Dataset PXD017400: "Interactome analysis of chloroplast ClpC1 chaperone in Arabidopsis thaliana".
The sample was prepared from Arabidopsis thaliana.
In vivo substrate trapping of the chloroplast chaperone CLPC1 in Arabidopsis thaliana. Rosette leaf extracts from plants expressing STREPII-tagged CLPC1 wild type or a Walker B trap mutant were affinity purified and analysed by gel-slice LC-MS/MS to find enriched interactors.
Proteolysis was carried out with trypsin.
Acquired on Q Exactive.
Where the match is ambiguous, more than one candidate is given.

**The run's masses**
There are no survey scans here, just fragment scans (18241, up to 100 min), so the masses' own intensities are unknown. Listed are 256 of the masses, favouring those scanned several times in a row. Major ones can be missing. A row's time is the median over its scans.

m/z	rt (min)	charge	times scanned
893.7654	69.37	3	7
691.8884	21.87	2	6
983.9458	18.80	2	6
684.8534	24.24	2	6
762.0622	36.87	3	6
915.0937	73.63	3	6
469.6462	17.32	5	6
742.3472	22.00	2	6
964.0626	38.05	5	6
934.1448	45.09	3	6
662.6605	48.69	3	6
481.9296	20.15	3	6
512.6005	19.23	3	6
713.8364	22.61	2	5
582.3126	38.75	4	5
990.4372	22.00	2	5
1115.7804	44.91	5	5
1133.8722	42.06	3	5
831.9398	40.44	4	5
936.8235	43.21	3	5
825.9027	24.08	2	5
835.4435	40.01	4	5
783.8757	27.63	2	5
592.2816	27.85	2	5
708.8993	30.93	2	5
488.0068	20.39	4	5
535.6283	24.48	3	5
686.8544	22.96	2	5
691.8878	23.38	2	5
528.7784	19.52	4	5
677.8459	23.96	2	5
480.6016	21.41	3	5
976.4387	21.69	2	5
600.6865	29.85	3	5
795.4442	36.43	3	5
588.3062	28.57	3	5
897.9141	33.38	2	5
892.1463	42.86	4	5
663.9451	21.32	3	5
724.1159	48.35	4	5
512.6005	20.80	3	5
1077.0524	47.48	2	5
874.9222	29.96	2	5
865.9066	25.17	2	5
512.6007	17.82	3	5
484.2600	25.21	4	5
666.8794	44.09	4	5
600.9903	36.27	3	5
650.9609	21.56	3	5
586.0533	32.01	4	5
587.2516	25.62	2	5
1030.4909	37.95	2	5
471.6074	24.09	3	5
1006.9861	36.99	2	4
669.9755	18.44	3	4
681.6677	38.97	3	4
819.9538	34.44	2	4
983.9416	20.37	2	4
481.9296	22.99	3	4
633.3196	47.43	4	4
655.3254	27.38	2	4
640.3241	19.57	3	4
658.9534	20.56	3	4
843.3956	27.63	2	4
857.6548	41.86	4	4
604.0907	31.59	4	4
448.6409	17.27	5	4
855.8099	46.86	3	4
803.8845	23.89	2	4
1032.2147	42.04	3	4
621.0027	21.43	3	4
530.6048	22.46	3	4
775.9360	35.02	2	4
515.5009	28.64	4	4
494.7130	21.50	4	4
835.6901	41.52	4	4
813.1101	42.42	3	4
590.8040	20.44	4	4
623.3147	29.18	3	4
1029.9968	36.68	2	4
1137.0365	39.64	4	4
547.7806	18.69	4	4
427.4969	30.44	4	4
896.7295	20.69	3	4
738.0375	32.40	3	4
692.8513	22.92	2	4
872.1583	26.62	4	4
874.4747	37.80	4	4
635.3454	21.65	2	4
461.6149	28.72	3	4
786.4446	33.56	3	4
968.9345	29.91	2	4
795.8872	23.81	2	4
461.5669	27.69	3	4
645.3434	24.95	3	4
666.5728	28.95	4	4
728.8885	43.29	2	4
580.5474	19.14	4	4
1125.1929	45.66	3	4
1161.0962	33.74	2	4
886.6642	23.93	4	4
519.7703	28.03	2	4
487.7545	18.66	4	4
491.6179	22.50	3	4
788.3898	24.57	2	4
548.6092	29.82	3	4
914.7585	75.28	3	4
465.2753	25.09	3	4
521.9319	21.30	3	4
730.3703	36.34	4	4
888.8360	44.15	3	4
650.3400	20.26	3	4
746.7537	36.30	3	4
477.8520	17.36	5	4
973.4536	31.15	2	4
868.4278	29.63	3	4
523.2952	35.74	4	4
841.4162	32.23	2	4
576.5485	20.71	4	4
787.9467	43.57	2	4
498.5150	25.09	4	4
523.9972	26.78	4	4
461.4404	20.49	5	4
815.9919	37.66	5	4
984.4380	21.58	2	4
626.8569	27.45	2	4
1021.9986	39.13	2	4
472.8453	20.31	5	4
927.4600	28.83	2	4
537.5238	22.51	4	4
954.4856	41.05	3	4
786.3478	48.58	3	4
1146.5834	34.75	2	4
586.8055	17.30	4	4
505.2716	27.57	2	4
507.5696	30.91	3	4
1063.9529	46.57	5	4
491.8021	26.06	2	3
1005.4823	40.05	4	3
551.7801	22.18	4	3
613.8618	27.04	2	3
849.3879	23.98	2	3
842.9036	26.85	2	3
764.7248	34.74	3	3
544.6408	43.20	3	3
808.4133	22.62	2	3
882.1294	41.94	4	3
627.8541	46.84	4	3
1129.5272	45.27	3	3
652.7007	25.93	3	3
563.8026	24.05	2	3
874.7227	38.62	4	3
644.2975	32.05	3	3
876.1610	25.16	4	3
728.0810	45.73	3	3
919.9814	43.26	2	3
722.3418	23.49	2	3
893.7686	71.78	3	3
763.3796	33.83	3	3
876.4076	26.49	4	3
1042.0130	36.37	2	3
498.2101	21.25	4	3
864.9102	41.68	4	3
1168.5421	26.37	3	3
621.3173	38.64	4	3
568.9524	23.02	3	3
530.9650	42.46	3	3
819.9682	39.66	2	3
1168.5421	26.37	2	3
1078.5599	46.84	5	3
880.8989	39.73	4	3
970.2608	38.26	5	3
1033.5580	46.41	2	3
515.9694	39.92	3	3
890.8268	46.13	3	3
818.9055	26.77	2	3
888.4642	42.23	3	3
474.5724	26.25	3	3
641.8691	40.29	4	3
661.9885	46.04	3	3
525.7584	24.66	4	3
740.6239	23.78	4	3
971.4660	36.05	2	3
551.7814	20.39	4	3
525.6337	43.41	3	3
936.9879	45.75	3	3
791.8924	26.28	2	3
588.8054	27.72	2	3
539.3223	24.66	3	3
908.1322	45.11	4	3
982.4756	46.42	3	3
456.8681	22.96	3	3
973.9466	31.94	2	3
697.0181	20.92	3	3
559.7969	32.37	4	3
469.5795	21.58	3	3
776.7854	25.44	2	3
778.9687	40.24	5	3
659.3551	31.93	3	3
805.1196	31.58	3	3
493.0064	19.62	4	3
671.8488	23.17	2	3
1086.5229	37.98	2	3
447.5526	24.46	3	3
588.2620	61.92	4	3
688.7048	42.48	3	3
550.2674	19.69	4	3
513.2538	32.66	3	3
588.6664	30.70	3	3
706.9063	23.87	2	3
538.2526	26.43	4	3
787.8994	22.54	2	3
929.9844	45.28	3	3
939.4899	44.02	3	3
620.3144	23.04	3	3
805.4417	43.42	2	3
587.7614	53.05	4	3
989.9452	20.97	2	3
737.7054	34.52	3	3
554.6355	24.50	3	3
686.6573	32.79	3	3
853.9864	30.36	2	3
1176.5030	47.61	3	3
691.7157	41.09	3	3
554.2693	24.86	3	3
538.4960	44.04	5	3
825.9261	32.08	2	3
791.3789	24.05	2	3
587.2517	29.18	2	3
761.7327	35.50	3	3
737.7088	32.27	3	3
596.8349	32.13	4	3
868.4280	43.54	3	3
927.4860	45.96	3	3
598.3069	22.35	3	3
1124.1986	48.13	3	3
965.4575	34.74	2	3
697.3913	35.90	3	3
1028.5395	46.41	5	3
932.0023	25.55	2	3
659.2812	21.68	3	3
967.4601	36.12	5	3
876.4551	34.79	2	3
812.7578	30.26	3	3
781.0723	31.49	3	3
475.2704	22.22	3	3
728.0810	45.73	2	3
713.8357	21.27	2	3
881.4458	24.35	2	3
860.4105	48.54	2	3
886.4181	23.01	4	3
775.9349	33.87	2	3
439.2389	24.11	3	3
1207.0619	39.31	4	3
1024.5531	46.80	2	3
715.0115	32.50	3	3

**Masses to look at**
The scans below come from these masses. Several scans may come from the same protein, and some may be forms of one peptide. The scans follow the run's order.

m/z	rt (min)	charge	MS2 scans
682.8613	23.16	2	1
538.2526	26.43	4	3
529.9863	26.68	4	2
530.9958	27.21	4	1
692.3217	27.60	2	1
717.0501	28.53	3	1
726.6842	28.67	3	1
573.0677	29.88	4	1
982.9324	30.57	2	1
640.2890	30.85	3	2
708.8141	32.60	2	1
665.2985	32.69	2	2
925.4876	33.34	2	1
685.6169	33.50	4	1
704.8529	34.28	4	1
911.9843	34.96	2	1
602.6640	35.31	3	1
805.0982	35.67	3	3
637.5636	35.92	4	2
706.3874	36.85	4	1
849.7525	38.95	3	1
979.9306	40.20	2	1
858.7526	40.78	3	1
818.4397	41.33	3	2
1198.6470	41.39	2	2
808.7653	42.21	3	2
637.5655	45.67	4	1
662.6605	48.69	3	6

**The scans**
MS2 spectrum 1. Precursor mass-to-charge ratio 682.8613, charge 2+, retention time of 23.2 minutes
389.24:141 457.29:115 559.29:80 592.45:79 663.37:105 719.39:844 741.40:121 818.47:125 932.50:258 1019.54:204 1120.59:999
Peaks accounted for:
* 389.24 = y3 +IEK
* 719.39 = y7
* 818.47 = y8 +V
* 932.50 = y9 +N
* 1019.54 = y10 +S
* 1120.59 = y11 +T
Call: IMTSNVGSSVIEK
Reliability: almost certain, 99%
Source protein: Chaperone protein ClpC1, chloroplastic (CLPC1, Q9FI56) (or a close relative)

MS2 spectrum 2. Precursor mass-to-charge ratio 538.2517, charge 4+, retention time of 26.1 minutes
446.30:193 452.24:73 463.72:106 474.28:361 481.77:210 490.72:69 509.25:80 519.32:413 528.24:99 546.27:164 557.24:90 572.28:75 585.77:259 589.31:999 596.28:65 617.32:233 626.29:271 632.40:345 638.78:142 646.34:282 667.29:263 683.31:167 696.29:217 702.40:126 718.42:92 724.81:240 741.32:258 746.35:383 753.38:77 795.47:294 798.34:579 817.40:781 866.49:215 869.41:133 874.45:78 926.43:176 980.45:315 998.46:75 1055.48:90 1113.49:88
Peaks accounted for: nothing assigned
Call: no reliable match

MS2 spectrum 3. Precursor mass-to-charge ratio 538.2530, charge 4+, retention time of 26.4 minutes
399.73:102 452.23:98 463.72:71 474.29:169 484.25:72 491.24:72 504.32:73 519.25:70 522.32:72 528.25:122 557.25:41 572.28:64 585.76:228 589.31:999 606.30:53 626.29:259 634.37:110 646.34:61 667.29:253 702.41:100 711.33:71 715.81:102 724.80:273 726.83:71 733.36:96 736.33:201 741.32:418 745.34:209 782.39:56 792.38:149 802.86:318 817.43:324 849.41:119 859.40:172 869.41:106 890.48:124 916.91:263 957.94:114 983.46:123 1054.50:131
Peaks accounted for:
* 452.23 = y3 +YNR
* 626.29 = y5 +SS
* 741.32 = y6 +D
* 463.72 = y7^2 +K(cam)
* 528.25 = y8^2 +E
* 585.76 = y9^2 +D
* 667.29 = y10^2 +Y
* 724.80 = y11^2 +D
* 474.29 = b4
* 589.31 = b5 +D
* 817.43 = b7 +LD
* 519.25 = y8-H2O^2
* 715.81 = y11-H2O^2
* 572.28 = b5-NH3
Call: RIGFDLDYDEK(cam)DSSYNR
Reliability: about even, 45%
Runners-up: RIGFDLDYDE(cam)KDSSYNR - less likely, 25%
Positional isomers that this scan does not fully resolve.
Source protein: Chaperone protein ClpC1, chloroplastic (CLPC1, Q9FI56), if the peptide is right

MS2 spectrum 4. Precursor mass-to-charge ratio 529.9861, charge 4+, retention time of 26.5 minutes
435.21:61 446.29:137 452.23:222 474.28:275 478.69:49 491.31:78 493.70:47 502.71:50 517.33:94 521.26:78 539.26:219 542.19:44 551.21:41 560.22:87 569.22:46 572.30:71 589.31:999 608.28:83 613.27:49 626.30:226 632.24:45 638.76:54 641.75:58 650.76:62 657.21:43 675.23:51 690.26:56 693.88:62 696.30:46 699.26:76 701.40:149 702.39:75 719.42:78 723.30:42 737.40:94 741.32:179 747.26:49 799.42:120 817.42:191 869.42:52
Peaks accounted for:
* 452.23 = y3 +YNR
* 539.26 = y4 +S
* 626.30 = y5 +S
* 741.32 = y6 +D
* 869.42 = y7 +K
* 435.21 = y7^2
* 569.22 = y9^2 +DE(al)
* 650.76 = y10^2 +Y
* 474.28 = b4
* 589.31 = b5 +D
* 702.39 = b6 +L
* 817.42 = b7 +D
* 608.28 = y5-H2O
* 723.30 = y6-H2O
* 502.71 = y8-H2O^2
* 560.22 = y9-H2O^2
* 641.75 = y10-H2O^2
* 699.26 = y11-H2O^2
* 799.42 = b7-H2O
* 446.29 = a4
Call: RIGFDLDYDEKDSSYNR, carrying an aluminium ion in place of three protons (+23.958 Da) at an undetermined site
Reliability: highly likely, 90%
Source protein: Chaperone protein ClpC1, chloroplastic (CLPC1, Q9FI56)

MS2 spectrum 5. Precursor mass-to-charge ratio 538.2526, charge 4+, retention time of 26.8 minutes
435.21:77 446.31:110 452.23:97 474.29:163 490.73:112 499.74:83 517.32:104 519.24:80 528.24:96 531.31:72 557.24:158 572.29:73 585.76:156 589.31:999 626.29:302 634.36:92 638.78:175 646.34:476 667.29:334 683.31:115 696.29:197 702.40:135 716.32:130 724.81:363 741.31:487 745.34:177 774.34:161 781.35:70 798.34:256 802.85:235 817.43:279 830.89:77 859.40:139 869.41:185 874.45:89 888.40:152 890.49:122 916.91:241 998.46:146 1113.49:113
Compared with scan 4, the neutral mass is about 33.07 Da heavier. Recurring here: scan 4's b5, b6, y3, y5, y6, y7 and y7^2.
Peaks accounted for:
* 452.23 = y3 +YNR
* 626.29 = y5 +SS
* 741.31 = y6 +D
* 869.41 = y7 +K
* 435.21 = y7^2
* 998.46 = y8 +E
* 499.74 = y8^2
* 1113.49 = y9 +D
* 557.24 = y9^2
* 638.78 = y10^2 +Y
* 724.81 = y11^2 +D(cam)
* 781.35 = y12^2 +L
* 474.29 = b4
* 589.31 = b5 +D
* 702.40 = b6 +L
* 874.45 = b7 +D(cam)
* 490.73 = y8-H2O^2
* 572.29 = b5-NH3
Call: RIGFDLD(cam)YDEKDSSYNR
Reliability: about even, 60%
Runners-up: RIGFDLDYD(cam)EKDSSYNR - less likely, 10%
Positional isomers that this scan does not fully resolve.
Source protein: Chaperone protein ClpC1, chloroplastic (CLPC1, Q9FI56), if the peptide is right

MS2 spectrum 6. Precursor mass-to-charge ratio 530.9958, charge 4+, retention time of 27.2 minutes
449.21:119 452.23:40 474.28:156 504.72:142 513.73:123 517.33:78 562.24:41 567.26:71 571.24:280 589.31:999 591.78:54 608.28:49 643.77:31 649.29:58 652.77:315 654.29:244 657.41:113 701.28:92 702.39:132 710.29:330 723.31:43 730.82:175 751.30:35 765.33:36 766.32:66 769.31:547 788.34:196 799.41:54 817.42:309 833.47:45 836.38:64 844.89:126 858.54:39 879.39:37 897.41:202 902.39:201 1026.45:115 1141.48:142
Compared with scan 4, the neutral mass is about 4.04 Da heavier. Shared peaks include that scan's b4, b5, b6, b7 and y3. Moved by the same mass, divided by the ion's charge: that scan's y9^2 to 571.24, y10^2 to 652.77.
Peaks accounted for:
* 452.23 = y3 +YNR
* 567.26 = y4 +S(fo)
* 654.29 = y5 +S
* 769.31 = y6 +D
* 897.41 = y7 +K
* 449.21 = y7^2
* 1026.45 = y8 +E
* 513.73 = y8^2
* 1141.48 = y9 +D
* 571.24 = y9^2
* 652.77 = y10^2 +Y
* 710.29 = y11^2 +D
* 474.28 = b4
* 589.31 = b5 +D
* 702.39 = b6 +L
* 817.42 = b7 +D
* 751.30 = y6-H2O
* 504.72 = y8-H2O^2
* 562.24 = y9-H2O^2
* 643.77 = y10-H2O^2
* 701.28 = y11-H2O^2
* 799.41 = b7-H2O
Call: RIGFDLDYDEKDSS(fo)YNR
Reliability: highly likely, 85%
Runners-up: RIGFDLDYDEKDS(fo)SYNR - less likely, 5%
Positional isomers that this scan does not fully resolve.
Source protein: Chaperone protein ClpC1, chloroplastic (CLPC1, Q9FI56)

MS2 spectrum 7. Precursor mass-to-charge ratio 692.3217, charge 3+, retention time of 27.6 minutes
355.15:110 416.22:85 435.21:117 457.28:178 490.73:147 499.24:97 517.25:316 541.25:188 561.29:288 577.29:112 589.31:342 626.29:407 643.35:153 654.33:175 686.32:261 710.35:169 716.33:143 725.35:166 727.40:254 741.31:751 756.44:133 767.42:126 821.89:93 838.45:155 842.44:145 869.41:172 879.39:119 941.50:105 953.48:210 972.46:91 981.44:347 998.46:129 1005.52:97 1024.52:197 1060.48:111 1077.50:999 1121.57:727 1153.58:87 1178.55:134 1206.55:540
Peaks accounted for:
* 626.29 = y5
* 741.31 = y6 +D
* 869.41 = y7 +K
* 435.21 = y7^2
* 998.46 = y8 +E
* 589.31 = b5
* 1077.50 = b9
* 1206.55 = b10 +E
* 725.35 = b12^2 +KD
* 981.44 = y8-NH3
* 490.73 = y8-H2O^2
* 1060.48 = b9-NH3
* 716.33 = b12-H2O^2
* 1178.55 = a10
* 686.32 = prec-H2O^3
Call: RIGFDLD(-h2o)YDEKDSSYNR
Reliability: less likely, 20%
Runners-up: RIGFDLDYD(-h2o)EKDSSYNR - less likely, 20%
Positional isomers that this scan does not fully resolve.
Source protein: Chaperone protein ClpC1, chloroplastic (CLPC1, Q9FI56), if the peptide is right

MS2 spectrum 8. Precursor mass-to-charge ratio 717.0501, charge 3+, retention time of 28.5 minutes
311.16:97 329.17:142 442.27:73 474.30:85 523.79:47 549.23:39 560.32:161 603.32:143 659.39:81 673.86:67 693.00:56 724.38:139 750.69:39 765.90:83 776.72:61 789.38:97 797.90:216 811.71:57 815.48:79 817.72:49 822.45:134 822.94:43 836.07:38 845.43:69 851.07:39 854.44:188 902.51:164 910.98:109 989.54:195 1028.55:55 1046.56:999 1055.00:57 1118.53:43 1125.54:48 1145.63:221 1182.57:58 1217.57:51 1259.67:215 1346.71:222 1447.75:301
Peaks accounted for:
* 603.32 = y5
* 815.48 = y7 +VI
* 902.51 = y8 +S
* 989.54 = y9 +S
* 1046.56 = y10 +G
* 523.79 = y10^2
* 1145.63 = y11 +V
* 1259.67 = y12 +N
* 1346.71 = y13 +S
* 673.86 = y13^2
* 1447.75 = y14 +T
* 724.38 = y14^2
* 797.90 = y15^2 +M(ox)
* 854.44 = y16^2 +I
* 910.98 = y17^2 +L
* 442.27 = b4
* 1028.55 = y10-H2O
* 765.90 = y15-CH4SO^2
* 789.38 = y15-NH3^2
* 845.43 = y16-H2O^2
Call: NTLLIM(ox)TSNVGSSVIEK(cam)GGR
Reliability: about even, 50%
Runners-up: NTLLIM(ox)TSNVGSSVIE(cam)KGGR - less likely, 20%
Positional isomers that this scan does not fully resolve.
Source protein: Chaperone protein ClpC1, chloroplastic (CLPC1, Q9FI56) (or a close relative), if the peptide is right

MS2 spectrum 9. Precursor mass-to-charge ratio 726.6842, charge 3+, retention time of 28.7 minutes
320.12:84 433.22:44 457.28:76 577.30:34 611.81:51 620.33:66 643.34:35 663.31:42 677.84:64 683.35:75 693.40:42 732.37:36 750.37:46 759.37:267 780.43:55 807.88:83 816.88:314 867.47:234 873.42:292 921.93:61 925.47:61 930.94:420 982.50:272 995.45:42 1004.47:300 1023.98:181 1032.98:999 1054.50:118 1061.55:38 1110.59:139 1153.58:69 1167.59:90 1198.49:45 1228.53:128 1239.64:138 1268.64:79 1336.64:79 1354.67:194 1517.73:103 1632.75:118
Peaks accounted for:
* 693.40 = y5
* 780.43 = y6 +S
* 867.47 = y7 +S
* 982.50 = y8 +D
* 1110.59 = y9 +K
* 1239.64 = y10 +E
* 620.33 = y10^2
* 1354.67 = y11 +D
* 677.84 = y11^2
* 1517.73 = y12 +Y
* 759.37 = y12^2
* 1632.75 = y13 +D
* 816.88 = y13^2
* 873.42 = y14^2 +L
* 930.94 = y15^2 +D
* 1004.47 = y16^2 +F
* 1032.98 = y17^2 +G
* 611.81 = y10-NH3^2
* 1336.64 = y11-H2O
* 750.37 = y12-H2O^2
* 807.88 = y13-H2O^2
* 921.93 = y15-H2O^2
* 995.45 = y16-H2O^2
* 1023.98 = y17-H2O^2
Call: IGFDLDYDEKDSSYNRIK
Reliability: almost certain, 99%
Source protein: Chaperone protein ClpC1, chloroplastic (CLPC1, Q9FI56)

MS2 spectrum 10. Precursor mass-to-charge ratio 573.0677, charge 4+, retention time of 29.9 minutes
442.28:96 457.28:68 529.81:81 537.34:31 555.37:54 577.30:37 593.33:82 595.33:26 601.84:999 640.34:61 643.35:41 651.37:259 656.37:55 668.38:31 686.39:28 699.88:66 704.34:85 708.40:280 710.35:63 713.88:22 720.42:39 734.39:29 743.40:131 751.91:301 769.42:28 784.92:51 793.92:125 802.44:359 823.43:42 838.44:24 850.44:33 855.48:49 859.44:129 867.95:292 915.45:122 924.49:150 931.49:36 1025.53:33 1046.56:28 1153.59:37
Peaks accounted for:
* 529.81 = y9^2
* 601.84 = y11^2 +GS
* 651.37 = y12^2 +V
* 708.40 = y13^2 +N
* 751.91 = y14^2 +S
* 802.44 = y15^2 +T
* 867.95 = y16^2 +M
* 924.49 = y17^2 +I
* 442.28 = b4
* 686.39 = b6 +IM
* 855.48 = y7-NH3
* 593.33 = y11-NH3^2
* 699.88 = y13-NH3^2
* 743.40 = y14-NH3^2
* 793.92 = y15-NH3^2
* 859.44 = y16-NH3^2
* 537.34 = b5-H2O
* 668.38 = b6-H2O
* 769.42 = b7-H2O
Call: NTLLIMTSNVGSSVIEK(cam)GGRR
Reliability: less likely, 25%
Runners-up: NTLLIMTSNVGSSVIE(cam)KGGRR - less likely, 10%
Positional isomers that this scan does not fully resolve.
Source protein: Chaperone protein ClpC1, chloroplastic (CLPC1, Q9FI56) (or a close relative), if the peptide is right

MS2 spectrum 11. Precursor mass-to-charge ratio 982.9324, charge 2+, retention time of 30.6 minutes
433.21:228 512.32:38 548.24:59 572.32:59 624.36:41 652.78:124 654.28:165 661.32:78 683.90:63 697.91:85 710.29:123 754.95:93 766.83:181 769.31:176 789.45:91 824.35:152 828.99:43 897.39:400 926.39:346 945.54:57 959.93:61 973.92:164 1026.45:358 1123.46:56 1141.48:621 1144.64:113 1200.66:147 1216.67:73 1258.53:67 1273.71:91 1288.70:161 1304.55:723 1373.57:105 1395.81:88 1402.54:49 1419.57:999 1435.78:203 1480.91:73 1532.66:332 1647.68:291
Peaks accounted for:
* 654.28 = y5
* 769.31 = y6 +D
* 1026.45 = y8 +EK
* 1141.48 = y9 +D
* 1304.55 = y10 +Y
* 652.78 = y10^2
* 1419.57 = y11 +D
* 710.29 = y11^2
* 1532.66 = y12 +L
* 766.83 = y12^2
* 1647.68 = y13 +D
* 824.35 = y13^2
* 926.39 = y15^2 +GF
* 433.21 = b4
* 661.32 = b6 +LD
* 1123.46 = y9-H2O
* 1402.54 = y11-NH3
* 973.92 = prec-H2O^2
Call: IGFDLDYDEKDS(fo)SYNR
Reliability: about even, 45%
Runners-up: IGFDLDYDEKDSS(fo)YNR - about even, 45%
Positional isomers that this scan does not fully resolve.
Source protein: Chaperone protein ClpC1, chloroplastic (CLPC1, Q9FI56)

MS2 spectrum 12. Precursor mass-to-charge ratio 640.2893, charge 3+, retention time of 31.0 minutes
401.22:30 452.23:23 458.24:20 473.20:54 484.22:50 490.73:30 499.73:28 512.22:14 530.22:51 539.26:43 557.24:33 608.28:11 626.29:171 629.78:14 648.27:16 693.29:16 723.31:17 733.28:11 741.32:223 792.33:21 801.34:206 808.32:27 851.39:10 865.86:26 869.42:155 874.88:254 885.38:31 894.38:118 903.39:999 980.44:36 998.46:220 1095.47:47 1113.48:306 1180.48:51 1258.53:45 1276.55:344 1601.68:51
Peaks accounted for:
* 452.23 = y3 +YNR
* 539.26 = y4 +S
* 626.29 = y5 +S
* 741.32 = y6 +D
* 869.42 = y7 +K
* 998.46 = y8 +E
* 499.73 = y8^2
* 1113.48 = y9 +D
* 557.24 = y9^2
* 1276.55 = y10 +Y
* 1601.68 = y13 +D(-h2o)LD
* 801.34 = y13^2
* 874.88 = y14^2 +F
* 903.39 = y15^2 +G
* 608.28 = y5-H2O
* 723.31 = y6-H2O
* 980.44 = y8-H2O
* 490.73 = y8-H2O^2
* 1095.47 = y9-H2O
* 1258.53 = y10-H2O
* 792.33 = y13-H2O^2
* 865.86 = y14-H2O^2
* 894.38 = y15-H2O^2
* 473.20 = internal-FD(-h2o)LD
Call: IGFD(-h2o)LDYDEKDSSYNR
Reliability: less likely, 35%
Runners-up: IGFDLD(-h2o)YDEKDSSYNR - less likely, 35%; IGFDLDYD(-h2o)EKDSSYNR - less likely, 10%
Positional isomers that this scan does not fully resolve.
Source protein: Chaperone protein ClpC1, chloroplastic (CLPC1, Q9FI56), if the peptide is right

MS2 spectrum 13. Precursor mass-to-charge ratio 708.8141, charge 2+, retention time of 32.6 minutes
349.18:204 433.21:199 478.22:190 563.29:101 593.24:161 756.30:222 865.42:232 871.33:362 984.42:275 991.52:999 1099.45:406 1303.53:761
Compared with scan 9, the neutral mass is about 761.42 Da lighter. Shifted by that mass: scan 9's y9 to 349.18 (y3 here), y10 to 478.22 (y4 here), y11 to 593.24 (y5 here), y12 to 756.30 (y6 here), y13 to 871.33 (y7 here).
Peaks accounted for:
* 349.18 = y3 +KDS
* 478.22 = y4 +E
* 593.24 = y5 +D
* 756.30 = y6 +Y
* 871.33 = y7 +D
* 984.42 = y8 +L
* 1099.45 = y9 +D
* 1303.53 = y11 +GF
* 433.21 = b4
Call: IGFDLDYDEKDS
Reliability: almost certain, 99%
Source protein: Chaperone protein ClpC1, chloroplastic (CLPC1, Q9FI56)

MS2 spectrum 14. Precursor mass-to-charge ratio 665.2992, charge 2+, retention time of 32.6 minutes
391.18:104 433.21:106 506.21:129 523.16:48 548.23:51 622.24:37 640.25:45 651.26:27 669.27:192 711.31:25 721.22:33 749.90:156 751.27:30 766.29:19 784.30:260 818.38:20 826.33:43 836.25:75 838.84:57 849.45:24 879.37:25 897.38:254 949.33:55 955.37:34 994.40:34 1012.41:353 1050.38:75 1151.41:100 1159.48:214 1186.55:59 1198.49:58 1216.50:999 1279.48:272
Compared with scan 13, the neutral mass is about 87.03 Da lighter. Recurring here: scan 13's b4. Shifted by that mass: scan 13's y4 to 391.18 (y3 here), y5 to 506.21 (y4 here), y6 to 669.27 (y5 here), y7 to 784.30 (y6 here), y8 to 897.38 (y7 here).
Peaks accounted for:
* 391.18 = y3 +EKD
* 506.21 = y4 +D
* 669.27 = y5 +Y
* 784.30 = y6 +D
* 897.38 = y7 +L
* 1012.41 = y8 +D
* 1159.48 = y9 +F
* 1216.50 = y10 +G
* 433.21 = b4
* 651.26 = y5-H2O
* 766.29 = y6-H2O
* 879.37 = y7-H2O
* 994.40 = y8-H2O
* 1198.49 = y10-H2O
Call: IGFDLDYDEKD
Reliability: almost certain, 99%
Source protein: Chaperone protein ClpC1, chloroplastic (CLPC1, Q9FI56)

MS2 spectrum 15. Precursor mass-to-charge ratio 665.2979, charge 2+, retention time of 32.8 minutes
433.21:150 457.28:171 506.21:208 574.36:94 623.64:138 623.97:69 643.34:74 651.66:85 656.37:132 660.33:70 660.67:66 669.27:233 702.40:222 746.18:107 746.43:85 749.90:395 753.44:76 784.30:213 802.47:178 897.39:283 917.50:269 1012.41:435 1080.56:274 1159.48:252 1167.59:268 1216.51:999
The same precursor as scan 14 and at about the same time. The peaks in common include that scan's b4, y4, y5, y6, y7, y8, y9 and y10.
Peaks accounted for:
* 506.21 = y4
* 669.27 = y5 +Y
* 784.30 = y6 +D
* 897.39 = y7 +L
* 1012.41 = y8 +D
* 1159.48 = y9 +F
* 1216.51 = y10 +G
* 433.21 = b4
Call: IGFDLDYDEKD
Reliability: almost certain, 99%
Source protein: Chaperone protein ClpC1, chloroplastic (CLPC1, Q9FI56)

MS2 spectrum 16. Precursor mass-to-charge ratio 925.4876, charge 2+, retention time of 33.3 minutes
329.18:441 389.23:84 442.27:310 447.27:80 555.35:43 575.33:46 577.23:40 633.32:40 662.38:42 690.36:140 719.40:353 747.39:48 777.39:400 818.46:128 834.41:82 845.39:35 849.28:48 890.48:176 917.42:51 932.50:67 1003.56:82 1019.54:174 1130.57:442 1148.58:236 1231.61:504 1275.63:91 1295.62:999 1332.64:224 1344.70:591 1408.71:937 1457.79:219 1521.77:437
Compared with scan 1, the neutral mass is about 485.25 Da heavier. Recurring here: that scan's y7, y8, y9 and y10.
Peaks accounted for:
* 575.33 = y5
* 662.38 = y6 +S
* 719.40 = y7 +G
* 818.46 = y8 +V
* 932.50 = y9 +N
* 1019.54 = y10 +S
* 1148.58 = y11 +T(fo)
* 1295.62 = y12 +M(ox)
* 1408.71 = y13 +I
* 1521.77 = y14 +L
* 329.18 = b3 +NTL
* 442.27 = b4 +L
* 555.35 = b5 +I
* 1275.63 = b12
* 1130.57 = y11-H2O
* 1231.61 = y12-CH4SO
* 1344.70 = y13-CH4SO
* 1457.79 = y14-CH4SO
Call: NTLLIM(ox)T(fo)SNVGSSVIEK
Reliability: highly likely, 90%
Source protein: Chaperone protein ClpC1, chloroplastic (CLPC1, Q9FI56) (or a close relative)

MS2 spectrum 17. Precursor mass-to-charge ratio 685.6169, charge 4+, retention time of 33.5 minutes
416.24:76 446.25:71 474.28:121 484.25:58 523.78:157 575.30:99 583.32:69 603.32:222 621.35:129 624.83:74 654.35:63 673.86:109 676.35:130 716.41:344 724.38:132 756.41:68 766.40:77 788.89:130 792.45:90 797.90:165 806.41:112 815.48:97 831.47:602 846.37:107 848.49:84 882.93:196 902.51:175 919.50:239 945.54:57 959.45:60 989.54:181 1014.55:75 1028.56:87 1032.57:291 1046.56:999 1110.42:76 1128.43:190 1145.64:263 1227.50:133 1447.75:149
Peaks accounted for:
* 474.28 = y4
* 603.32 = y5 +E
* 716.41 = y6 +I
* 815.48 = y7 +V
* 902.51 = y8 +S
* 989.54 = y9 +S
* 1046.56 = y10 +G
* 523.78 = y10^2
* 673.86 = y13^2 +SNV
* 1447.75 = y14 +T
* 724.38 = y14^2
* 806.41 = b7
* 919.50 = b8 +L
* 1032.57 = b9 +L
* 1145.64 = b10 +I
* 1028.56 = y10-H2O
* 788.89 = y15-H2O^2
* 1014.55 = b9-H2O
Call: TVDFKNTLLIM(ox)TSNVGSSVIEK(cam)GGR
Reliability: more likely than not, 70%
Source protein: Chaperone protein ClpC1, chloroplastic (CLPC1, Q9FI56) (or a close relative), if the peptide is right

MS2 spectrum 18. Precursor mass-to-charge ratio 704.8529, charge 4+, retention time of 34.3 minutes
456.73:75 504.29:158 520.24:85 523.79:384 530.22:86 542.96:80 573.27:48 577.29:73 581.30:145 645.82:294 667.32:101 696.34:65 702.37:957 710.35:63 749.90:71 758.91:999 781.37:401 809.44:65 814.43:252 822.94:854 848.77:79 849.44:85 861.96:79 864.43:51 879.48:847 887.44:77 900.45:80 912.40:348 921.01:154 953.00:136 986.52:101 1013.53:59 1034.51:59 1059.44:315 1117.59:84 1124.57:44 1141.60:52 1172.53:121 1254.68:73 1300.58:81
Peaks accounted for:
* 504.29 = y4
* 523.79 = y9^2
* 581.30 = y10^2 +D
* 645.82 = y11^2 +E
* 702.37 = y12^2 +L
* 758.91 = y13^2 +I
* 822.94 = y14^2 +Q
* 879.48 = y15^2 +L
* 953.00 = y16^2 +M(ox)
* 667.32 = b6
* 781.37 = b7 +N
* 912.40 = b8 +M
* 1059.44 = b9 +M(ox)
* 530.22 = b9^2
* 1172.53 = b10 +L
* 1300.58 = b11 +Q
* 749.90 = y13-H2O^2
* 814.43 = y14-NH3^2
* 921.01 = y16-CH4SO^2
* 573.27 = internal-PDVFN
Call: AHPDVFNMM(ox)LQILEDGRLTDSK(cam)GR
Reliability: more likely than not, 70%
Source protein: Chaperone protein ClpC1, chloroplastic (CLPC1, Q9FI56) (or a close relative), if the peptide is right

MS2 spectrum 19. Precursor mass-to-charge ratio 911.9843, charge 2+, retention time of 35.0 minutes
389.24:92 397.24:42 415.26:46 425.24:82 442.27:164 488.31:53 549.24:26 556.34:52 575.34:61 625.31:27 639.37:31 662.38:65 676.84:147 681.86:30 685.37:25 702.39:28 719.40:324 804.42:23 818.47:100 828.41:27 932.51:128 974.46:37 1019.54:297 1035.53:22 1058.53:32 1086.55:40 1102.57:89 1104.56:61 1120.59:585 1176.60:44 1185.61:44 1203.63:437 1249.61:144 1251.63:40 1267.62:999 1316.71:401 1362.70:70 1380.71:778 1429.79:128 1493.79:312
Against scan 16, the neutral mass is about 27.01 Da lighter. Recurring here: that scan's y5, y6, y7, y8, y9 and y10.
Peaks accounted for:
* 389.24 = y3 +IEK
* 488.31 = y4 +V
* 575.34 = y5 +S
* 662.38 = y6 +S
* 719.40 = y7 +G
* 818.47 = y8 +V
* 932.51 = y9 +N
* 1019.54 = y10 +S
* 1120.59 = y11 +T
* 1267.62 = y12 +M(ox)
* 1380.71 = y13 +I
* 1493.79 = y14 +L
* 556.34 = b5
* 804.42 = b7 +M(ox)T
* 1104.56 = b10 +SNV
* 1102.57 = y11-H2O
* 1203.63 = y12-CH4SO
* 1249.61 = y12-H2O
* 625.31 = y12-H2O^2
* 1316.71 = y13-CH4SO
* 1362.70 = y13-H2O
* 681.86 = y13-H2O^2
* 1429.79 = y14-CH4SO
* 425.24 = b4-H2O
* 639.37 = b6-CH4SO
* 685.37 = b6-H2O
* 1086.55 = b10-H2O
Call: N(deam)TLLIM(ox)TSNVGSSVIEK
Reliability: more likely than not, 65%
Runners-up: NTLLIM(ox)TSNVGSSVIEK via the M+1 peak - less likely, 30%
Deamidation and a 13C precursor both add about 1 Da.
Source protein: Chaperone protein ClpC1, chloroplastic (CLPC1, Q9FI56) (or a close relative)

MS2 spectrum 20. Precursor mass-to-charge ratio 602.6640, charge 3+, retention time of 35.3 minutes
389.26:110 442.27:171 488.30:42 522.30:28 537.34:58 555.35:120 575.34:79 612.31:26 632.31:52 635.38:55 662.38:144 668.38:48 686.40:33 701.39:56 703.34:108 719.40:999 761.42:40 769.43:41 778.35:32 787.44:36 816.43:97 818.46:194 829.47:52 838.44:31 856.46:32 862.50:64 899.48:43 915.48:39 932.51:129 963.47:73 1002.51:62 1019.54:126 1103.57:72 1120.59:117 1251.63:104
Relative to scan 1, this peptide measures about 441.26 Da heavier. Recurring here: scan 1's y7, y8, y9, y10 and y11.
Peaks accounted for:
* 488.30 = y4
* 575.34 = y5 +S
* 662.38 = y6 +S
* 719.40 = y7 +G
* 818.46 = y8 +V
* 932.51 = y9 +N
* 1019.54 = y10 +S
* 1120.59 = y11 +T
* 1251.63 = y12 +M
* 442.27 = b4
* 555.35 = b5 +I
* 686.40 = b6 +M
* 787.44 = b7 +T
* 701.39 = y7-H2O
* 915.48 = y9-NH3
* 1002.51 = y10-NH3
* 1103.57 = y11-NH3
* 537.34 = b5-H2O
* 668.38 = b6-H2O
* 769.43 = b7-H2O
* 856.46 = b8-H2O
Call: NTLLIMTSNVGSSVIEK
Reliability: almost certain, 99%
Source protein: Chaperone protein ClpC1, chloroplastic (CLPC1, Q9FI56) (or a close relative)

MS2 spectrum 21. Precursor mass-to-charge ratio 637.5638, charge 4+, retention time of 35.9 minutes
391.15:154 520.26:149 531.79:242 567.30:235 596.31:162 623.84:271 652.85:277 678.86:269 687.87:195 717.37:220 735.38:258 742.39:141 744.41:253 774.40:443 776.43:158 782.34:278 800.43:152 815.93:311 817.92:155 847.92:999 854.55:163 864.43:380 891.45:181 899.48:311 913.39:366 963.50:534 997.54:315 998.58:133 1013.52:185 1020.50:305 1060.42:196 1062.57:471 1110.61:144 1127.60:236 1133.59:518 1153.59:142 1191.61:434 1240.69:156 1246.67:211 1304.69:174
Peaks accounted for:
* 776.43 = y7
* 891.45 = y8 +D
* 1020.50 = y9 +E
* 1133.59 = y10 +L
* 567.30 = y10^2
* 1246.67 = y11 +I
* 623.84 = y11^2
* 687.87 = y12^2 +Q
* 744.41 = y13^2 +L
* 817.92 = y14^2 +M(ox)
* 520.26 = b5
* 782.34 = b7 +FN(deam)
* 913.39 = b8 +M
* 1060.42 = b9 +M(ox)
* 678.86 = y12-H2O^2
Call: AHPDVFN(deam)MM(ox)LQILEDGRLTDSK
Reliability: highly likely, 85%
Source protein: Chaperone protein ClpC1, chloroplastic (CLPC1, Q9FI56) (or a close relative)

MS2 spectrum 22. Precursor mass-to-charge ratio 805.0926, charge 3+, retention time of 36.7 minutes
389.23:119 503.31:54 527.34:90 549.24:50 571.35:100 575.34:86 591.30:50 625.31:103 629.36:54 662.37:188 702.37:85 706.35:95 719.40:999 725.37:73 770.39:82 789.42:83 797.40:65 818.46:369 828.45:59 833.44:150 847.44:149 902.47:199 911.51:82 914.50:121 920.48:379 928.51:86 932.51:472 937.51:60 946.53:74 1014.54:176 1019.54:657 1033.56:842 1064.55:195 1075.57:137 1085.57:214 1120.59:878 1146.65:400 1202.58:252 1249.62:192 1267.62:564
Compared with scan 16, this peptide measures about 563.30 Da heavier. The peaks in common include scan 16's y5, y6, y7, y8, y9 and y10.
Peaks accounted for:
* 575.34 = y5
* 662.37 = y6 +S
* 719.40 = y7 +G
* 818.46 = y8 +V
* 932.51 = y9 +N
* 1019.54 = y10 +S
* 1120.59 = y11 +T
* 1267.62 = y12 +M(ox)
* 706.35 = b6
* 920.48 = b8 +TL
* 1033.56 = b9 +L
* 1146.65 = b10 +I
* 702.37 = y7-NH3
* 914.50 = y9-H2O
* 1249.62 = y12-H2O
* 625.31 = y12-H2O^2
* 902.47 = b8-H2O
Call: TVDFKN(deam)TLLIM(ox)TSNVGSSVIEK
Reliability: highly likely, 90%
Source protein: Chaperone protein ClpC1, chloroplastic (CLPC1, Q9FI56) (or a close relative)

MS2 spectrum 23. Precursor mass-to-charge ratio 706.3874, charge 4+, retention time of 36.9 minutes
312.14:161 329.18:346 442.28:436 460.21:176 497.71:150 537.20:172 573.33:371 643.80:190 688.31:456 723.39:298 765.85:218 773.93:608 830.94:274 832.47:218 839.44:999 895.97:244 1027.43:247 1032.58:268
Peaks accounted for:
* 723.39 = y14^2
* 773.93 = y15^2 +T
* 895.97 = y17^2 +IM
* 1032.58 = b9
* 573.33 = b10^2 +I
* 839.44 = b15^2
* 688.31 = b6-NH3
* 830.94 = b15-NH3^2
Call: TVDFKNTLLIMTSNVGSSVIEKGGRR
Reliability: about even, 60%
Source protein: Chaperone protein ClpC1, chloroplastic (CLPC1, Q9FI56) (or a close relative), if the peptide is right

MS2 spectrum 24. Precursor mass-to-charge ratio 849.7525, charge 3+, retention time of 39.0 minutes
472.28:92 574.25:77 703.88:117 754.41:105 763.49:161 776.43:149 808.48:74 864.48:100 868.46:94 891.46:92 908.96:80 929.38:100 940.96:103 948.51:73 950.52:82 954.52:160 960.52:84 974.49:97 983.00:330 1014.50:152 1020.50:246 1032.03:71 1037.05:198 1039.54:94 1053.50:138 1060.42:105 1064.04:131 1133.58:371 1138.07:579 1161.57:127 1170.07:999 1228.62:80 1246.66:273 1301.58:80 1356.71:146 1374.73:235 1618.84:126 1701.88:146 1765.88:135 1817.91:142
Same neutral mass as scan 21, in a different charge state, but 3 min later. A modification may sit on another residue here, which would move the fragments between the two sites. Recurring here: scan 21's b9, y7, y8, y9, y10 and y11.
Peaks accounted for:
* 776.43 = y7
* 891.46 = y8 +D
* 1020.50 = y9 +E
* 1133.58 = y10 +L
* 1246.66 = y11 +I
* 1374.73 = y12 +Q
* 1618.84 = y14 +ML
* 1765.88 = y15 +M(ox)
* 940.96 = y16^2 +N(deam)
* 1014.50 = y17^2 +F
* 1064.04 = y18^2 +V
* 1170.07 = y20^2 +PD
* 929.38 = b8
* 1060.42 = b9 +M
* 1301.58 = b11 +LQ
* 1356.71 = y12-H2O
* 1701.88 = y15-CH4SO
* 908.96 = y16-CH4SO^2
* 1032.03 = y18-CH4SO^2
* 1138.07 = y20-CH4SO^2
* 1161.57 = y20-NH3^2
* 574.25 = internal-PDVFN(deam)
Call: AHPDVFN(deam)M(ox)MLQILEDGRLTDSK
Reliability: highly likely, 95%
Source protein: Chaperone protein ClpC1, chloroplastic (CLPC1, Q9FI56) (or a close relative)

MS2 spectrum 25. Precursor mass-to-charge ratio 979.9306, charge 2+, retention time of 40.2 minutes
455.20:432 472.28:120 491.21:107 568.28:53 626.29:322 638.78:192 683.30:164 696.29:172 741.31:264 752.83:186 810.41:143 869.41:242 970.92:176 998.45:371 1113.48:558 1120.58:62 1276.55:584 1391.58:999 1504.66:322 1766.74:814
Relative to scan 4, this peptide measures about 158.07 Da lighter. Recurring here: that scan's y5, y6 and y7.
Peaks accounted for:
* 626.29 = y5
* 741.31 = y6 +D
* 869.41 = y7 +K
* 998.45 = y8 +E
* 1113.48 = y9 +D
* 1276.55 = y10 +Y
* 638.78 = y10^2
* 1391.58 = y11 +D
* 696.29 = y11^2
* 1504.66 = y12 +L
* 752.83 = y12^2
* 455.20 = b4
* 568.28 = b5 +L
* 683.30 = b6 +D
* 491.21 = y8-NH3^2
* 1766.74 = b15-H2O
* 970.92 = prec-H2O^2
Call: IGFDLDYDEKDSSYNR with a sodium ion in place of a proton (+21.982 Da) (unlocalised)
Reliability: highly likely, 90%
Source protein: Chaperone protein ClpC1, chloroplastic (CLPC1, Q9FI56)

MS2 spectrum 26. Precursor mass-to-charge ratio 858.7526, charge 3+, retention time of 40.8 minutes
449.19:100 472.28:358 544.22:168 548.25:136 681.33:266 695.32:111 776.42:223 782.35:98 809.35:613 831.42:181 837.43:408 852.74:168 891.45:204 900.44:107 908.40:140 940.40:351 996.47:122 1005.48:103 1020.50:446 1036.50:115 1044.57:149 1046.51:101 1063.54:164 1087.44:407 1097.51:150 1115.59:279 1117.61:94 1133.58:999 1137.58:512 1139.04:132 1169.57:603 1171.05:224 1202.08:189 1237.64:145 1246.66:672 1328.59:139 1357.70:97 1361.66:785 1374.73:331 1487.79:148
Relative to scan 24, the neutral mass is about 27.00 Da heavier. The peaks in common include scan 24's y7, y8, y9, y10, y11 and y12. Moved by the same mass: scan 24's b9 to 1087.44, b11 to 1328.59.
Peaks accounted for:
* 776.42 = y7
* 891.45 = y8 +D
* 1020.50 = y9 +E
* 1133.58 = y10 +L
* 1246.66 = y11 +I
* 1374.73 = y12 +Q
* 1487.79 = y13 +L
* 1063.54 = y18^2
* 1169.57 = y20^2 +PD
* 548.25 = b5
* 695.32 = b6 +F
* 809.35 = b7 +N
* 940.40 = b8 +M
* 1087.44 = b9 +M(ox)
* 544.22 = b9^2
* 1328.59 = b11 +LQ
* 1171.05 = b20^2
* 1357.70 = y12-NH3
* 1005.48 = y17-NH3^2
* 1137.58 = y20-CH4SO^2
* 852.74 = prec-H2O^3
Call: (fo)-AHPDVFNMM(ox)LQILEDGRLTDSK
Reliability: more likely than not, 80%
Source protein: Chaperone protein ClpC1, chloroplastic (CLPC1, Q9FI56) (or a close relative), if the peptide is right

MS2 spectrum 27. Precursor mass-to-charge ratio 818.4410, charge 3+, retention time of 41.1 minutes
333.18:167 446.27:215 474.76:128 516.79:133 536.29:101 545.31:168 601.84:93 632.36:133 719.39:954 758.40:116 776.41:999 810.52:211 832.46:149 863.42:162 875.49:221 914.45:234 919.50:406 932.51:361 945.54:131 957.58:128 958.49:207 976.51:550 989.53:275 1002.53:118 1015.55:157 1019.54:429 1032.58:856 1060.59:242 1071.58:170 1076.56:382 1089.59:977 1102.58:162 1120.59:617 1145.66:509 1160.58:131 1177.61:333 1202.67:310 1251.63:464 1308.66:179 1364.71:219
Peaks accounted for:
* 719.39 = y7
* 932.51 = y9 +NV
* 1019.54 = y10 +S
* 1120.59 = y11 +T
* 1251.63 = y12 +M
* 1364.71 = y13 +I
* 863.42 = b7
* 976.51 = b8 +L
* 1089.59 = b9 +L
* 545.31 = b9^2
* 1202.67 = b10 +I
* 601.84 = b10^2
* 1102.58 = y11-H2O
* 958.49 = b8-H2O
* 1071.58 = b9-H2O
* 536.29 = b9-H2O^2
Call: TVDFK(cam)NTLLIMTSNVGSSVIEK
Reliability: less likely, 30%
Runners-up: TVDFKNTLLIMTSNVGSSVIE(cam)K - less likely, 25%; TVD(cam)FKNTLLIMTSNVGSSVIEK - less likely, 10%; TVDFKNTLLIMTSNVGSSVIEK(cam) - less likely, 5%
Positional isomers that this scan does not fully resolve.
Source protein: Chaperone protein ClpC1, chloroplastic (CLPC1, Q9FI56) (or a close relative), if the peptide is right

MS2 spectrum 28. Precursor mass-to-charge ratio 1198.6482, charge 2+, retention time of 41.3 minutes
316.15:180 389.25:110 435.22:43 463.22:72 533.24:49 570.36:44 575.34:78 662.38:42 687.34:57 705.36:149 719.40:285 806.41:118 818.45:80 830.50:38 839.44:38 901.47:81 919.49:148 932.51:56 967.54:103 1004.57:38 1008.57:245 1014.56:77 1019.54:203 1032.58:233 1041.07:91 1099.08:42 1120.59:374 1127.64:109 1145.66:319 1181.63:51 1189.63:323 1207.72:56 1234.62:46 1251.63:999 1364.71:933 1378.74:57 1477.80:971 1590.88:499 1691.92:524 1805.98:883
Compared with scan 20, this peptide measures about 590.31 Da heavier. The peaks in common include that scan's y5, y6, y7, y9, y10, y11 and y12. Shifted by that mass: scan 20's b4 to 1032.58 (b9 here), b5 to 1145.66 (b10 here).
Peaks accounted for:
* 575.34 = y5
* 662.38 = y6 +S
* 719.40 = y7 +G
* 932.51 = y9 +NV
* 1019.54 = y10 +S
* 1120.59 = y11 +T
* 1251.63 = y12 +M
* 1364.71 = y13 +I
* 1477.80 = y14 +L
* 1590.88 = y15 +L
* 1691.92 = y16 +T
* 1805.98 = y17 +N
* 967.54 = y18^2 +K
* 1041.07 = y19^2 +F
* 316.15 = b3 +TVD
* 463.22 = b4 +F
* 705.36 = b6 +KN
* 806.41 = b7 +T
* 919.49 = b8 +L
* 1032.58 = b9 +L
* 1145.66 = b10 +I
* 687.34 = b6-H2O
* 1014.56 = b9-H2O
* 435.22 = a4
Call: TVDFKNTLLIMTSNVGSSVIEK
Reliability: almost certain, 99%
Source protein: Chaperone protein ClpC1, chloroplastic (CLPC1, Q9FI56) (or a close relative)

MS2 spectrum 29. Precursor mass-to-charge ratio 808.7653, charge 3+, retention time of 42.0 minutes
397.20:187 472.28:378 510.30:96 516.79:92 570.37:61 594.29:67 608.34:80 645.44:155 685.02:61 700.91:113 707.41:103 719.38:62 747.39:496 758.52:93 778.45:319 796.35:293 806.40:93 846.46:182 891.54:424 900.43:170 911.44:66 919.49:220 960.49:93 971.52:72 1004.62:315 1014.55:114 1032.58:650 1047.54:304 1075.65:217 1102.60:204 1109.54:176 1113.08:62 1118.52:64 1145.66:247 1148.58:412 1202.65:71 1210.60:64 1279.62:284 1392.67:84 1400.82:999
Peaks accounted for:
* 747.39 = y7
* 846.46 = y8 +V
* 960.49 = y9 +N
* 1047.54 = y10 +S
* 1148.58 = y11 +T
* 1279.62 = y12 +M
* 806.40 = b7
* 919.49 = b8 +L
* 1032.58 = b9 +L
* 516.79 = b9^2
* 1145.66 = b10 +I
* 1014.55 = b9-H2O
Call: TVDFKNTLLIMTSNVGS(fo)SVIEK
Reliability: less likely, 20%
Runners-up: TVDFKNTLLIMTSNVGSS(fo)VIEK - less likely, 20%
Positional isomers that this scan does not fully resolve.
Source protein: Chaperone protein ClpC1, chloroplastic (CLPC1, Q9FI56) (or a close relative), if the peptide is right

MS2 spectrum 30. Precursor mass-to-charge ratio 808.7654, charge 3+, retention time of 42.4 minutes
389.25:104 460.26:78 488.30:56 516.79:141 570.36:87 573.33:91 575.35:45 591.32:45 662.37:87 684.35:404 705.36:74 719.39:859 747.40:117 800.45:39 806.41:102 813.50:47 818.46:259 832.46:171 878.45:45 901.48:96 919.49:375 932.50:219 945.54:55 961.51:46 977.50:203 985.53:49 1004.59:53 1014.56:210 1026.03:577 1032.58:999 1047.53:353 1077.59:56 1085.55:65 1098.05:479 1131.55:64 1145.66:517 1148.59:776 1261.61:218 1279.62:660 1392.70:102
Compared with scan 28, this peptide measures about 27.99 Da heavier. The peaks in common include scan 28's b6, b7, b8, b9, b10, y6, y7 and y9. Moved by the same mass: scan 28's y10 to 1047.53, y11 to 1148.59, y12 to 1279.62, y13 to 1392.70.
Peaks accounted for:
* 389.25 = y3 +IEK
* 488.30 = y4 +V
* 662.37 = y6 +SS
* 719.39 = y7 +G
* 818.46 = y8 +V
* 932.50 = y9 +N
* 1047.53 = y10 +S(fo)
* 1148.59 = y11 +T
* 1279.62 = y12 +M
* 1392.70 = y13 +I
* 591.32 = b5
* 705.36 = b6 +N
* 806.41 = b7 +T
* 919.49 = b8 +L
* 460.26 = b8^2
* 1032.58 = b9 +L
* 516.79 = b9^2
* 1145.66 = b10 +I
* 573.33 = b10^2
* 800.45 = y8-H2O
* 1131.55 = y11-NH3
* 1261.61 = y12-H2O
* 901.48 = b8-H2O
* 1014.56 = b9-H2O
Call: TVDFKNTLLIMTS(fo)NVGSSVIEK
Reliability: highly likely, 90%
Source protein: Chaperone protein ClpC1, chloroplastic (CLPC1, Q9FI56) (or a close relative)

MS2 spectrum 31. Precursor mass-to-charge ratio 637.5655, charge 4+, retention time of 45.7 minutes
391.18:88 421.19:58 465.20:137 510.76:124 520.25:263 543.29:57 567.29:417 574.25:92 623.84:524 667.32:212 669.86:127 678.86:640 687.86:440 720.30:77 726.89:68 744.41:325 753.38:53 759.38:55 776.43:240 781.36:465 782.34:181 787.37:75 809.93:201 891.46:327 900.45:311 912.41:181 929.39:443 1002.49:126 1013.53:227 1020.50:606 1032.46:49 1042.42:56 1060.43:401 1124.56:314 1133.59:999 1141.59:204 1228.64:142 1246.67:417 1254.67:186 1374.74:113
Same neutral mass as scan 24, in a different charge state, but 7 min later. Shared peaks include scan 24's b8, b9, y7, y8, y9, y10, y11 and y12.
Peaks accounted for:
* 776.43 = y7
* 891.46 = y8 +D
* 1020.50 = y9 +E
* 510.76 = y9^2
* 1133.59 = y10 +L
* 567.29 = y10^2
* 1246.67 = y11 +I
* 623.84 = y11^2
* 1374.74 = y12 +Q
* 687.86 = y12^2
* 744.41 = y13^2 +L
* 809.93 = y14^2 +M
* 520.25 = b5
* 667.32 = b6 +F
* 929.39 = b8 +N(deam)M(ox)
* 465.20 = b8^2
* 1060.43 = b9 +M
* 1002.49 = y9-H2O
* 678.86 = y12-H2O^2
* 1042.42 = b9-H2O
* 574.25 = internal-PDVFN(deam)
Call: AHPDVFN(deam)M(ox)MLQILEDGRLTDSK
Reliability: almost certain, 98%
Source protein: Chaperone protein ClpC1, chloroplastic (CLPC1, Q9FI56) (or a close relative)

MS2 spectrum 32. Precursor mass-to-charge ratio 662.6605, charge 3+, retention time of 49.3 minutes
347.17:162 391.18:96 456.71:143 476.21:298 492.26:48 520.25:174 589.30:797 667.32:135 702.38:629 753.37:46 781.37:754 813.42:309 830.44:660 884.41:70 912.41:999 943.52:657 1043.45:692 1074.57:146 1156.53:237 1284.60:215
Peaks accounted for:
* 347.17 = y3 +DGR
* 476.21 = y4 +E
* 589.30 = y5 +L
* 702.38 = y6 +I
* 830.44 = y7 +Q
* 943.52 = y8 +L
* 1074.57 = y9 +M
* 520.25 = b5
* 667.32 = b6 +F
* 781.37 = b7 +N
* 391.18 = b7^2
* 912.41 = b8 +M
* 456.71 = b8^2
* 1043.45 = b9 +M
* 1156.53 = b10 +L
* 1284.60 = b11 +Q
* 813.42 = y7-NH3
* 492.26 = a5
* 753.37 = a7
* 884.41 = a8
Call: AHPDVFNMMLQILEDGR
Reliability: almost certain, 99%
Source protein: Chaperone protein ClpC1, chloroplastic (CLPC1, Q9FI56) (or a close relative)

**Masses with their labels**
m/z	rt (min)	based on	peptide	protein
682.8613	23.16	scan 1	IMTSNVGSSVIEK	CLPC1 (or a close relative)
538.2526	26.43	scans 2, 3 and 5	RIGFDLD(cam)YDEKDSSYNR (uncertain)	CLPC1, if the peptide is right
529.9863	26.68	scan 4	RIGFDLDYDEKDSSYNR with an aluminium ion in place of three protons (+23.958 Da) (unlocalised)	CLPC1
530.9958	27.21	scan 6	RIGFDLDYDEKDSS(fo)YNR (site uncertain)	CLPC1
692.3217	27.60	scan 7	RIGFDLD(-h2o)YDEKDSSYNR (only a guess)	CLPC1, if the peptide is right
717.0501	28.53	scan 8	NTLLIM(ox)TSNVGSSVIEK(cam)GGR (uncertain)	CLPC1 (or a close relative), if the peptide is right
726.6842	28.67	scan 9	IGFDLDYDEKDSSYNRIK	CLPC1
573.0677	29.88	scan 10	NTLLIMTSNVGSSVIEK(cam)GGRR (only a guess)	CLPC1 (or a close relative), if the peptide is right
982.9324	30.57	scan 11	IGFDLDYDEKDS(fo)SYNR (site uncertain)	CLPC1
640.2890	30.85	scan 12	IGFD(-h2o)LDYDEKDSSYNR (only a guess)	CLPC1, if the peptide is right
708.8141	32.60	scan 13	IGFDLDYDEKDS	CLPC1
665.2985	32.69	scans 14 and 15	IGFDLDYDEKD	CLPC1
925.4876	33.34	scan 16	NTLLIM(ox)T(fo)SNVGSSVIEK	CLPC1 (or a close relative)
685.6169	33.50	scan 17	TVDFKNTLLIM(ox)TSNVGSSVIEK(cam)GGR (uncertain)	CLPC1 (or a close relative), if the peptide is right
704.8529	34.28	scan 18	AHPDVFNMM(ox)LQILEDGRLTDSK(cam)GR (uncertain)	CLPC1 (or a close relative), if the peptide is right
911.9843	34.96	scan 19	N(deam)TLLIM(ox)TSNVGSSVIEK (uncertain)	CLPC1 (or a close relative)
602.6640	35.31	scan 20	NTLLIMTSNVGSSVIEK	CLPC1 (or a close relative)
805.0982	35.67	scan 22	TVDFKN(deam)TLLIM(ox)TSNVGSSVIEK	CLPC1 (or a close relative)
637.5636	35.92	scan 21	AHPDVFN(deam)MM(ox)LQILEDGRLTDSK	CLPC1 (or a close relative)
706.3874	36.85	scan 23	TVDFKNTLLIMTSNVGSSVIEKGGRR (uncertain)	CLPC1 (or a close relative), if the peptide is right
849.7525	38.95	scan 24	AHPDVFN(deam)M(ox)MLQILEDGRLTDSK	CLPC1 (or a close relative)
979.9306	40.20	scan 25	IGFDLDYDEKDSSYNR + a sodium ion in place of a proton (+21.982 Da) (site open)	CLPC1
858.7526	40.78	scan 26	(fo)-AHPDVFNMM(ox)LQILEDGRLTDSK (uncertain)	CLPC1 (or a close relative), if the peptide is right
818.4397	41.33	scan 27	TVDFK(cam)NTLLIMTSNVGSSVIEK (only a guess)	CLPC1 (or a close relative), if the peptide is right
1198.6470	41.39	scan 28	TVDFKNTLLIMTSNVGSSVIEK	CLPC1 (or a close relative)
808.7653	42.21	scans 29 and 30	TVDFKNTLLIMTS(fo)NVGSSVIEK	CLPC1 (or a close relative)
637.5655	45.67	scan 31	AHPDVFN(deam)M(ox)MLQILEDGRLTDSK	CLPC1 (or a close relative)
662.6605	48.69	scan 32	AHPDVFNMMLQILEDGR	CLPC1 (or a close relative)

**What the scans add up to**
- Scans 1, 4, 6, 9, 11, 13, 14, 15, 16, 19, 20, 21, 22, 24, 25, 28, 30, 31 and 32: 10 peptides of Chaperone protein ClpC1, chloroplastic (CLPC1, Q9FI56). These scans cover residues 722-743, 746-767 and 771-789 of its 929 residues. 5 of the peptides could also come from a close relative. Scans 3, 5, 7, 8, 10, 12, 17, 18, 23, 26, 27 and 29 may belong here too.